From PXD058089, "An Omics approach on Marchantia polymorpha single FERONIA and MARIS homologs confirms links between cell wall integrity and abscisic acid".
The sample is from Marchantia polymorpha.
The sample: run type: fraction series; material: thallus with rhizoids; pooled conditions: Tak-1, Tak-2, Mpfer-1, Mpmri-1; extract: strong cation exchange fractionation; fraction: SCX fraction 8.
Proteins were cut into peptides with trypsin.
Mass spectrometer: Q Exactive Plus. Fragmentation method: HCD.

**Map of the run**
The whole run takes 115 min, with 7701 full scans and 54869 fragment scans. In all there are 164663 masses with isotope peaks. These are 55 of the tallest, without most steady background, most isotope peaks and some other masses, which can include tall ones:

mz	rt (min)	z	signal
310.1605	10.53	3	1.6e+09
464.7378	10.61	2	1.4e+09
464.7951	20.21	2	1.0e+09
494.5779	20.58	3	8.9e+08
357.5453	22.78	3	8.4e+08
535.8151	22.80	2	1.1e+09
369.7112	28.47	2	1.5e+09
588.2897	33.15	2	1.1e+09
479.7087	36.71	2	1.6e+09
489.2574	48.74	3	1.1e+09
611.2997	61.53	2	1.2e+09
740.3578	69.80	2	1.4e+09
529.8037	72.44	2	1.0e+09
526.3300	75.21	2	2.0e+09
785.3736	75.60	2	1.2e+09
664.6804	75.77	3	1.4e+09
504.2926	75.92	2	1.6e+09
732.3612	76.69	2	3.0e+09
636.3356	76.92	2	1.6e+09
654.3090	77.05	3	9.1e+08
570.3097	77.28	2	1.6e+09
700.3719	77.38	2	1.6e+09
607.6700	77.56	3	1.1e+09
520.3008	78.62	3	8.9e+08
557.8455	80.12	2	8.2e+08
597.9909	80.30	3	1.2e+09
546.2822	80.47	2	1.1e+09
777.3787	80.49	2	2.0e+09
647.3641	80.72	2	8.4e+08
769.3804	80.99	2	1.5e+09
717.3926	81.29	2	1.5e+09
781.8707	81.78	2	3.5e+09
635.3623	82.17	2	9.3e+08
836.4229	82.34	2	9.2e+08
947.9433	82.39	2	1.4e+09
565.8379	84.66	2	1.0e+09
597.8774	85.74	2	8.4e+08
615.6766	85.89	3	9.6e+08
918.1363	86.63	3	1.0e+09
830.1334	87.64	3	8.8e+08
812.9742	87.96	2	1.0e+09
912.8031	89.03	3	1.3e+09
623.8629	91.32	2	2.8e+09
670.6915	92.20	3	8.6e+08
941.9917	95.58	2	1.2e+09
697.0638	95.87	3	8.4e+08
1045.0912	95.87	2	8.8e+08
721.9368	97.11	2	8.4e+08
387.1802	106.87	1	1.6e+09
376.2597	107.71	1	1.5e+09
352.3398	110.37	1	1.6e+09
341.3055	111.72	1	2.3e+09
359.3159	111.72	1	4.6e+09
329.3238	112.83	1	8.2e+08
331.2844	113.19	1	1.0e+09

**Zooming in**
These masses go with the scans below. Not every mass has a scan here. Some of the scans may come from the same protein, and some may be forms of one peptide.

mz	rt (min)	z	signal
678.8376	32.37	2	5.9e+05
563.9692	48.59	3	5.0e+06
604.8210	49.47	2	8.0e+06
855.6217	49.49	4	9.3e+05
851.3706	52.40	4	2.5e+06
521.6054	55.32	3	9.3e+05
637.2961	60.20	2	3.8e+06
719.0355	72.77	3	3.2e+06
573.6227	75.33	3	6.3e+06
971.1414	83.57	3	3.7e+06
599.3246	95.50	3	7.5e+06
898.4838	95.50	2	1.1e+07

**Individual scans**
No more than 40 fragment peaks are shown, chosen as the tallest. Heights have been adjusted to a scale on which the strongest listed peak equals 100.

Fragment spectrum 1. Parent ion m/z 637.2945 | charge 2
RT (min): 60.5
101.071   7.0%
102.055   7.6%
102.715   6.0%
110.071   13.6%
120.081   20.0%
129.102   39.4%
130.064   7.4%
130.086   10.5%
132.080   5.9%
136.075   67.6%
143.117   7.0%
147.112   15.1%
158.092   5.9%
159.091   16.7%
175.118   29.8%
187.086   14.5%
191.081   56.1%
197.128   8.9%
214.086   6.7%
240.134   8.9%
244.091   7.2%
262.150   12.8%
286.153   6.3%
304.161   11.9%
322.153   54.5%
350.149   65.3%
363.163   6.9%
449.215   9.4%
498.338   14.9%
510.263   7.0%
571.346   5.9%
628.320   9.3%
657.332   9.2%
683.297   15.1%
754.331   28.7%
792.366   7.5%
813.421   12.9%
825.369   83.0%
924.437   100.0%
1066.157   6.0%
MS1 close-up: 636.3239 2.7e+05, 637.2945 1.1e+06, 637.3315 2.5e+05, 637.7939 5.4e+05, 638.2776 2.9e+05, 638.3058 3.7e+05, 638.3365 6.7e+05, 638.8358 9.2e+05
Best candidate: YWVAASYEER - 0.95
Fragment annotation: 102.06 [Imm-E], 136.08 [Imm-Y], 158.09 [y1-NH3], 159.09 [Imm-W], 175.12 [y1], 286.15 [y2-H2O], 304.16 [y2], 322.15 [a2], 350.15 [b2], 449.22 [b3], 683.30 [y5], 754.33 [y6], 825.37 [y7], 924.44 [y8]
Apparently also in the isolation window: ADGFAGVFPEHK [z=2] - 147.11 [y1], 244.09 [b3], 510.26 [y4], 657.33 [y5], 813.42 [y7]

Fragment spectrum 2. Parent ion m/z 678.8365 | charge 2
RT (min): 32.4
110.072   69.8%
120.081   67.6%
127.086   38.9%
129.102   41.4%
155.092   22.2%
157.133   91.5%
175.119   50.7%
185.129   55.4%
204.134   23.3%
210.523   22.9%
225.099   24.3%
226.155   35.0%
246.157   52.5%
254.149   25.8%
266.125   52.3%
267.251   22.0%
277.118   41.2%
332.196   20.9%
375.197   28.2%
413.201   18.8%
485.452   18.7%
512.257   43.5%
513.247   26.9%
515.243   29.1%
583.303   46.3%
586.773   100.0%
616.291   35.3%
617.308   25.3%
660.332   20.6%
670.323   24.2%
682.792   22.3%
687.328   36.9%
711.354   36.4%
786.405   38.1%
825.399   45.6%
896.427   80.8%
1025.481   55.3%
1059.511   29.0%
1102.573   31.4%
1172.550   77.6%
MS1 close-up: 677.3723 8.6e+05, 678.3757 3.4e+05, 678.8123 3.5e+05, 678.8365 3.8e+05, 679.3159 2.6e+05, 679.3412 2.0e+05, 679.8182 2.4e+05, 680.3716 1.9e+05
Best candidate: AIFEANQAHEAR - 0.99
Fragment annotation: 110.07 [Imm-H], 120.08 [Imm-F], 157.13 [a2], 175.12 [y1], 185.13 [b2], 246.16 [y2], 277.12 [internal FE], 332.20 [b3], 375.20 [y3], 413.20 [y7²⁺], 512.26 [y4], 513.25 [y9²⁺], 583.30 [y5], 586.77 [y10²⁺], 670.32 [parent-NH3²⁺], 711.35 [y6], 825.40 [y7], 896.43 [y8], 1025.48 [y9], 1172.55 [y10]

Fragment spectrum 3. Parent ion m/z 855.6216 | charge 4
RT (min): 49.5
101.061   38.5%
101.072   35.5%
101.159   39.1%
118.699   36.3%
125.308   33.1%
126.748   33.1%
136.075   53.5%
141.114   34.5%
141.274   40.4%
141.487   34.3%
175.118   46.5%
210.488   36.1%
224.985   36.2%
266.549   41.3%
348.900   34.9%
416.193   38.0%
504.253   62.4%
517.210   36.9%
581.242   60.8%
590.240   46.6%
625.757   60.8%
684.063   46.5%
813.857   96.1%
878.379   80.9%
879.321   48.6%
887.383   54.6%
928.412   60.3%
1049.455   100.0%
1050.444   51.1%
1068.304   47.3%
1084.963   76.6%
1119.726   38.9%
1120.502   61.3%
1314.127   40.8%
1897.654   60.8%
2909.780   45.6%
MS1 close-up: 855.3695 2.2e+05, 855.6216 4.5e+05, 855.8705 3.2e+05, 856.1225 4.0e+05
Best candidate: MRDAEM[+15.9949]ETAQAAGGEVEGGEQNGGSAEHVANGSR isolated at M+1 - 0.30 or M[+15.9949]RDAEMETAQAAGGEVEGGEQNGGSAEHVANGSR isolated at M+1 - 0.30 or other - 0.40
The doubt is over which residue is modified.
Fragment annotation (top candidate): 175.12 [y1], 416.19 [y4-NH3], 504.25 [y5], 517.21 [b9-H2O²⁺], 581.24 [b10-H2O²⁺], 590.24 [b10²⁺], 625.76 [b11²⁺], 813.86 [y17²⁺], 878.38 [y18²⁺], 879.32 [b7], 1049.46 [y22²⁺], 1084.96 [y23²⁺], 1120.50 [y24²⁺]

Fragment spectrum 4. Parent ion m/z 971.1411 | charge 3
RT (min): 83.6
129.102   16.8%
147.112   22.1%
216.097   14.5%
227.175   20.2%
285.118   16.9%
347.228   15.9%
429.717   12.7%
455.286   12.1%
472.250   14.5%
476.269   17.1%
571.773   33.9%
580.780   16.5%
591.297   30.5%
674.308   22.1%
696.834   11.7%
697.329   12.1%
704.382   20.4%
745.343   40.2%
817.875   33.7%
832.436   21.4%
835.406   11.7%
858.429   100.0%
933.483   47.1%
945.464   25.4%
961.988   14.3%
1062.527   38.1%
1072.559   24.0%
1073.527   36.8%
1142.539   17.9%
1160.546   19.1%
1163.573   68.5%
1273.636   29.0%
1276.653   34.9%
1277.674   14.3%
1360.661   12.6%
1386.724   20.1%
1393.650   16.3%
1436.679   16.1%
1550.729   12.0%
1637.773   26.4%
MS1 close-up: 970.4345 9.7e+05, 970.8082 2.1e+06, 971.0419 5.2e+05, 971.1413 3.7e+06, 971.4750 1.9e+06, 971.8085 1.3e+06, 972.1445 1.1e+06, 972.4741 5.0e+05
Best candidate: RSEVSDAISQSLSNC[+57.0215]LTETQLDETVK isolated at M+1 - 0.99
Fragment annotation: 129.10 [y1-H2O], 147.11 [y1], 216.10 [internal SQ], 347.23 [y3], 429.72 [b8²⁺], 472.25 [b4], 476.27 [y4], 571.77 [b11-H2O²⁺], 580.78 [b11²⁺], 591.30 [y5], 674.31 [b6], 704.38 [y6], 745.34 [b7], 817.88 [b15²⁺], 832.44 [y7], 858.43 [b8], 933.48 [y8], 945.46 [b9], 1062.53 [y9], 1073.53 [b10], 1142.54 [b11-H2O], 1160.55 [b11], 1163.57 [y10], 1273.64 [b12], 1276.65 [y11], 1360.66 [b13], 1436.68 [y12], 1550.73 [y13], 1637.77 [y14]

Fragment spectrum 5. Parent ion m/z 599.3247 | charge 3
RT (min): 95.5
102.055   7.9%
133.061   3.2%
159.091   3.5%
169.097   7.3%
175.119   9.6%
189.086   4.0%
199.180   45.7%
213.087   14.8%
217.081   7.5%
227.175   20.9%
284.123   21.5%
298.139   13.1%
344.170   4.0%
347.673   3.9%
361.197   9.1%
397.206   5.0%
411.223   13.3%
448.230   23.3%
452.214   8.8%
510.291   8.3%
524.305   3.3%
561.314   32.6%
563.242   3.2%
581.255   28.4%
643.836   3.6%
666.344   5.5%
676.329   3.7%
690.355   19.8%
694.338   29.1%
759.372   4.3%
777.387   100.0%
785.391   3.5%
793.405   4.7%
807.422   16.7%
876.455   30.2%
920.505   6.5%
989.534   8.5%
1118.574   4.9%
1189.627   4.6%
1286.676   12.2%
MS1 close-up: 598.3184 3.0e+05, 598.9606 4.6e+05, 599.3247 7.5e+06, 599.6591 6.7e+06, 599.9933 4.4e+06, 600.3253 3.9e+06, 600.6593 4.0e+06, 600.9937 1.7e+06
Best candidate: ILPDAPAELVSELSWR - 0.99
Fragment annotation: 102.06 [Imm-E], 159.09 [Imm-W], 169.10 [internal AP], 175.12 [y1], 189.09 [internal SE-CO], 199.18 [a2], 213.09 [internal PD], 217.08 [internal SE], 227.18 [b2], 284.12 [internal PDA], 298.14 [internal PAE], 344.17 [y2-NH3], 361.20 [y2], 397.21 [internal LPDA], 411.22 [internal PAEL], 448.23 [y3], 452.21 [internal PDAPA], 510.29 [b5], 561.31 [y4], 581.26 [internal PDAPAE], 643.84 [y11²⁺], 690.36 [y5], 759.37 [y6-H2O], 777.39 [y6], 785.39 [y14²⁺], 807.42 [b8], 876.46 [y7], 920.51 [b9], 989.53 [y8], 1118.57 [y9], 1189.63 [y10], 1286.68 [y11]

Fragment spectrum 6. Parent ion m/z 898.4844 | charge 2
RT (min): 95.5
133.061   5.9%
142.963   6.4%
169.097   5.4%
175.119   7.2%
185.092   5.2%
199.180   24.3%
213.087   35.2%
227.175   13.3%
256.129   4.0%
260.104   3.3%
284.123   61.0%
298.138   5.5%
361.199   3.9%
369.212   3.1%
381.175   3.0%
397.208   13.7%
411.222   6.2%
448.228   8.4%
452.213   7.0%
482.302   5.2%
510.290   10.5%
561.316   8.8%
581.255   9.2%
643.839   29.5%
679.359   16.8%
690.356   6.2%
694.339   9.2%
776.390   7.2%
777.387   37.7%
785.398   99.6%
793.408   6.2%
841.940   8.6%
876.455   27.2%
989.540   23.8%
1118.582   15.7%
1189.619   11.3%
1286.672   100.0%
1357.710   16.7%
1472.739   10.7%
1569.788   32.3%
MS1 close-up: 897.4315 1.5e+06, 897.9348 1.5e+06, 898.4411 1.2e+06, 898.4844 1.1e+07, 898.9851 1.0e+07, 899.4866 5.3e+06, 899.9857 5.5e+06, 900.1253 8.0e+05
The same neutral mass as scan 5, in a different charge state and at about the same time. The peaks in common include scan 5's y6, y7, y8, y9, y10, y11, y11²⁺ and y14²⁺.
Best candidate: ILPDAPAELVSELSWR - 0.99
Fragment annotation: 169.10 [internal AP], 175.12 [y1], 185.09 [internal PD-CO], 199.18 [a2], 213.09 [internal PD], 227.18 [b2], 284.12 [internal PDA], 298.14 [internal PAE], 361.20 [y2], 381.18 [internal PDAP], 397.21 [internal LPDA], 411.22 [internal PAEL], 448.23 [y3], 452.21 [internal PDAPA], 510.29 [b5], 561.32 [y4], 581.26 [internal PDAPAE], 643.84 [y11²⁺], 679.36 [y12²⁺], 690.36 [y5], 776.39 [y14-H2O²⁺], 777.39 [y6], 785.40 [y14²⁺], 841.94 [y15²⁺], 876.46 [y7], 989.54 [y8], 1118.58 [y9], 1189.62 [y10], 1286.67 [y11], 1357.71 [y12], 1472.74 [y13], 1569.79 [y14]

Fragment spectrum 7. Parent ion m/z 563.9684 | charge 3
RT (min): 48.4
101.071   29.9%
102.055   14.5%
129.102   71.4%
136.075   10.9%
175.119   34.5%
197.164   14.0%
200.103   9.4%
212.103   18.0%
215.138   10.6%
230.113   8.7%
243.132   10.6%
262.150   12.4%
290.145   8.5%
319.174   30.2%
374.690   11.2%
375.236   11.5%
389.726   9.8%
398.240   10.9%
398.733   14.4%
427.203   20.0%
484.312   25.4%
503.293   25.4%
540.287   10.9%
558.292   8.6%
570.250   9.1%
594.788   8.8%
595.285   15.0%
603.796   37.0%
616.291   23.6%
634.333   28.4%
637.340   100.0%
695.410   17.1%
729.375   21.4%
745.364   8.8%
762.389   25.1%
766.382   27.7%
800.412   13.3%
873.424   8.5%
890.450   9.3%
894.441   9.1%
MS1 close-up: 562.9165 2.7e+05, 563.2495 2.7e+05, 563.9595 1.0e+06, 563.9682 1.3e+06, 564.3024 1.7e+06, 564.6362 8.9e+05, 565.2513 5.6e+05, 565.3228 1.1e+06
Best candidate: KIELPNTQEPIHDR - 0.99
Fragment annotation: 101.07 [Imm-Q], 102.06 [Imm-E], 175.12 [y1], 212.10 [internal PN], 215.14 [internal IE-CO], 230.11 [internal TQ], 243.13 [internal IE], 290.15 [y2], 319.17 [y5²⁺], 374.69 [y6-H2O²⁺], 389.73 [b7-H2O²⁺], 398.73 [b7²⁺], 427.20 [y3], 484.31 [b4], 540.29 [y4], 558.29 [parent-NH3³⁺], 570.25 [internal PNTQE], 594.79 [y10-H2O²⁺], 595.29 [y10-NH3²⁺], 603.80 [y10²⁺], 637.34 [y5], 695.41 [b6], 766.38 [y6], 894.44 [y7]
Apparently also in the isolation window: KTEQEIAQQMQISR [z=3] - 262.15 [y2], 375.24 [y3], 503.29 [y4], 616.29 [b5], 634.33 [y5], 729.38 [b6], 762.39 [y6], 800.41 [b7], 890.45 [y7]

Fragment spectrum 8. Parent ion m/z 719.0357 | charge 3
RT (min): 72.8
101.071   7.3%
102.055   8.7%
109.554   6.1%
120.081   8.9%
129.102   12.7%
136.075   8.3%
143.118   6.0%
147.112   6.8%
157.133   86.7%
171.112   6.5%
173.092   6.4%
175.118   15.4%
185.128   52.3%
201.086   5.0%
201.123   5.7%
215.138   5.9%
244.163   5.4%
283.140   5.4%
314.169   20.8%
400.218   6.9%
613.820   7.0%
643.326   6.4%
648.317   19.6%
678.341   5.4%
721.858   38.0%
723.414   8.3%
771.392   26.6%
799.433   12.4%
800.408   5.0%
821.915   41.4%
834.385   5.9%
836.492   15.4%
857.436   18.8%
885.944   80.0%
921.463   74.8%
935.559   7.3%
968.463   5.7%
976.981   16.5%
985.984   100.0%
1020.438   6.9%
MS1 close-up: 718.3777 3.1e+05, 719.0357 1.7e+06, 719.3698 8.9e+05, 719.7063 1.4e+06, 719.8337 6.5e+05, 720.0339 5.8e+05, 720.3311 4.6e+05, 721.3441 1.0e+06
Best candidate: AIEAGATVSEQIADRPWGQR - 0.99
Fragment annotation: 101.07 [Imm-Q], 102.06 [Imm-E], 157.13 [a2], 173.09 [internal AT], 175.12 [y1], 185.13 [b2], 201.09 [internal EA], 201.12 [internal TV], 314.17 [b3], 400.22 [y6²⁺], 613.82 [y10²⁺], 643.33 [y5], 678.34 [y11²⁺], 721.86 [y12²⁺], 771.39 [y13²⁺], 799.43 [y6], 800.41 [b9], 821.92 [y14²⁺], 857.44 [y15²⁺], 885.94 [y16²⁺], 921.46 [y17²⁺], 968.46 [y8-NH3], 976.98 [y18-H2O²⁺], 985.98 [y18²⁺]

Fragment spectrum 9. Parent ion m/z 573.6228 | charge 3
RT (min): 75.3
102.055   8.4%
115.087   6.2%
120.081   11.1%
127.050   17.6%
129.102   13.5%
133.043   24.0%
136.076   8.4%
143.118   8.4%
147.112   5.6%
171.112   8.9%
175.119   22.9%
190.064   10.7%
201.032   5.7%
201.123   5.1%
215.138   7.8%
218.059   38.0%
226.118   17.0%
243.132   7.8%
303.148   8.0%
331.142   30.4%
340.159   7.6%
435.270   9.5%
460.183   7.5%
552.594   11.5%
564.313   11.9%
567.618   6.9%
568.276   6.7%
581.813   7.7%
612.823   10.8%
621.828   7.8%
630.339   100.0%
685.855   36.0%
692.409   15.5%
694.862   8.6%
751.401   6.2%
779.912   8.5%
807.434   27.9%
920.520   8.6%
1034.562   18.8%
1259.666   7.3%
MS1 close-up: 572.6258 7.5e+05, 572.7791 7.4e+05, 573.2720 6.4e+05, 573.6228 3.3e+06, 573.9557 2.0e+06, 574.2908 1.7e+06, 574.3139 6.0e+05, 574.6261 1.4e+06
Best candidate: C[+57.0215]GLEPQNIDKEFLR - 0.99
Fragment annotation: 102.06 [Imm-E], 120.08 [Imm-F], 133.04 [a1], 143.12 [internal GL-CO], 171.11 [internal GL], 175.12 [y1], 190.06 [a2], 215.14 [internal LE-CO], 218.06 [b2], 226.12 [internal PQ], 243.13 [internal LE], 303.15 [a3], 331.14 [b3], 340.16 [internal PQN], 435.27 [y3], 460.18 [b4], 564.31 [y4], 567.62 [parent-H2O³⁺], 568.28 [internal PQNID], 581.81 [y9²⁺], 621.83 [y10-NH3²⁺], 630.34 [y10²⁺], 685.86 [y11-H2O²⁺], 692.41 [y5], 694.86 [y11²⁺], 751.40 [y12²⁺], 779.91 [y13²⁺], 807.43 [y6], 920.52 [y7], 1034.56 [y8], 1259.67 [y10]

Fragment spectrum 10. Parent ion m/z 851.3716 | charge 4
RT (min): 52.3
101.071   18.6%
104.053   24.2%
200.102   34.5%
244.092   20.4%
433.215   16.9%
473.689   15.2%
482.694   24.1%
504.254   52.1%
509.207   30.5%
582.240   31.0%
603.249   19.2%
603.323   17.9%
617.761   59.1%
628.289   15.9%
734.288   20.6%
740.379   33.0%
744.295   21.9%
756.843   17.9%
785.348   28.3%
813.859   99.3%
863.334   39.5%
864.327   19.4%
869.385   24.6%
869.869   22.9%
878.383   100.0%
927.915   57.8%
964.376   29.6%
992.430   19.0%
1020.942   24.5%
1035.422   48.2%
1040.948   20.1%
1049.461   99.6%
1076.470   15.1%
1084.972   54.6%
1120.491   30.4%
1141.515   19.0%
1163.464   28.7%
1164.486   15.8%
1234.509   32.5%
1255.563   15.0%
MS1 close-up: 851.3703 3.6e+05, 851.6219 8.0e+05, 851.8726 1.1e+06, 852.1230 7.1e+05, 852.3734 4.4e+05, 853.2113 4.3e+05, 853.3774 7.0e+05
Best candidate: MRDAEMETAQAAGGEVEGGEQNGGSAEHVANGSR - 0.99
Fragment annotation: 101.07 [Imm-Q], 104.05 [Imm-M], 200.10 [internal AQ], 244.09 [internal GGE], 433.22 [y4], 473.69 [b8-H2O²⁺], 482.69 [b8²⁺], 504.25 [y5], 509.21 [b9-H2O²⁺], 582.24 [b10²⁺], 603.25 [b5], 603.32 [y6], 617.76 [b11²⁺], 628.29 [y13²⁺], 734.29 [b6], 740.38 [y7], 756.84 [y15²⁺], 785.35 [y16²⁺], 813.86 [y17²⁺], 863.33 [b7], 869.39 [y18-H2O²⁺], 869.87 [y18-NH3²⁺], 878.38 [y18²⁺], 927.92 [y19²⁺], 964.38 [b8], 992.43 [y20²⁺], 1020.94 [y21²⁺], 1035.42 [b9], 1040.95 [y22-NH3²⁺], 1049.46 [y22²⁺], 1076.47 [y23-NH3²⁺], 1084.97 [y23²⁺], 1120.49 [y24²⁺], 1141.52 [y12], 1163.46 [b10], 1234.51 [b11], 1255.56 [y13]

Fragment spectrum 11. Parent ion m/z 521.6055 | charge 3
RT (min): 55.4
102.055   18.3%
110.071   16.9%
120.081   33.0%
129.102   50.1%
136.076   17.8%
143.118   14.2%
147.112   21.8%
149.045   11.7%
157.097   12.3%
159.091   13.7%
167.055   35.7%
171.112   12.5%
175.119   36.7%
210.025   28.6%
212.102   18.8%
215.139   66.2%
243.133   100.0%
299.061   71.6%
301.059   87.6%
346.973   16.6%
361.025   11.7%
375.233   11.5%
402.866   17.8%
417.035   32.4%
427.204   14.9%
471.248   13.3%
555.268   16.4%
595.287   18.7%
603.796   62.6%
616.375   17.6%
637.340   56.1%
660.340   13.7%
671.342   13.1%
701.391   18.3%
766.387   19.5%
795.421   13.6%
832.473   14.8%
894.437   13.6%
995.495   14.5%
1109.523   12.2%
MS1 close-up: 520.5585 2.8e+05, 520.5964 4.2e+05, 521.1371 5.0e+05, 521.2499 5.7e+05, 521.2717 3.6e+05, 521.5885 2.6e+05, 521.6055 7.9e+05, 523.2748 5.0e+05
Best candidate: IELPNTQEPIHDR isolated at M+1 - 0.99
Fragment annotation: 102.06 [Imm-E], 110.07 [Imm-H], 175.12 [y1], 212.10 [internal PN], 215.14 [a2], 243.13 [b2], 402.87 [y10³⁺], 427.20 [y3], 555.27 [y9²⁺], 595.29 [y10-NH3²⁺], 603.80 [y10²⁺], 637.34 [y5], 660.34 [y11²⁺], 766.39 [y6], 894.44 [y7], 995.50 [y8], 1109.52 [y9]

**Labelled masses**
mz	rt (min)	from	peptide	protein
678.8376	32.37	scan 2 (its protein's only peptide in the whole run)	AIFEANQAHEAR	Uncharacterized protein (A0AAF6BNG1) (rests on one peptide)
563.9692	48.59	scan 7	KIELPNTQEPIHDR	Phosphoribosylaminoimidazole-succinocarboxamide synthase, chloroplastic (A0AAF6B6A5)
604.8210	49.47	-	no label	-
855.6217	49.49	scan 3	MRDAEM[+15.9949]ETAQAAGGEVEGGEQNGGSAEHVANGSR isolated at M+1 (only a guess)	VOC domain-containing protein (A0A176W188), if the peptide is right
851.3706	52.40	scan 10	MRDAEMETAQAAGGEVEGGEQNGGSAEHVANGSR	VOC domain-containing protein (A0A176W188)
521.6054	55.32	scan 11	IELPNTQEPIHDR isolated at M+1	Phosphoribosylaminoimidazole-succinocarboxamide synthase, chloroplastic (A0AAF6B6A5)
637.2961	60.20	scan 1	YWVAASYEER	Phosphoribosylaminoimidazole-succinocarboxamide synthase, chloroplastic (A0AAF6B6A5)
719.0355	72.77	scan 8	AIEAGATVSEQIADRPWGQR	VOC domain-containing protein (A0A176W188)
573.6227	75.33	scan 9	C[+57.0215]GLEPQNIDKEFLR	Phosphoribosylaminoimidazole-succinocarboxamide synthase, chloroplastic (A0AAF6B6A5)
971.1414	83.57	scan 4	RSEVSDAISQSLSNC[+57.0215]LTETQLDETVK isolated at M+1	Phosphoribosylaminoimidazole-succinocarboxamide synthase, chloroplastic (A0AAF6B6A5)
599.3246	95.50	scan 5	ILPDAPAELVSELSWR	Phosphoribosylaminoimidazole-succinocarboxamide synthase, chloroplastic (A0AAF6B6A5)
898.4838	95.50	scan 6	ILPDAPAELVSELSWR	Phosphoribosylaminoimidazole-succinocarboxamide synthase, chloroplastic (A0AAF6B6A5)

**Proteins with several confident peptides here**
- Scans 1, 4, 5, 6, 7, 9 and 11: 6 peptides of Phosphoribosylaminoimidazole-succinocarboxamide synthase, chloroplastic (Mp_4g04390, A0AAF6B6A5). These scans cover residues 94-119, 332-341, 344-357, 371-386 and 398-411 of its 425 residues.
- Scans 8 and 10: 2 peptides of VOC domain-containing protein (AXG93_3040s1390, A0A176W188). These scans cover residues 1-34 and 143-162 of its 200 residues. Scan 3 may belong here too.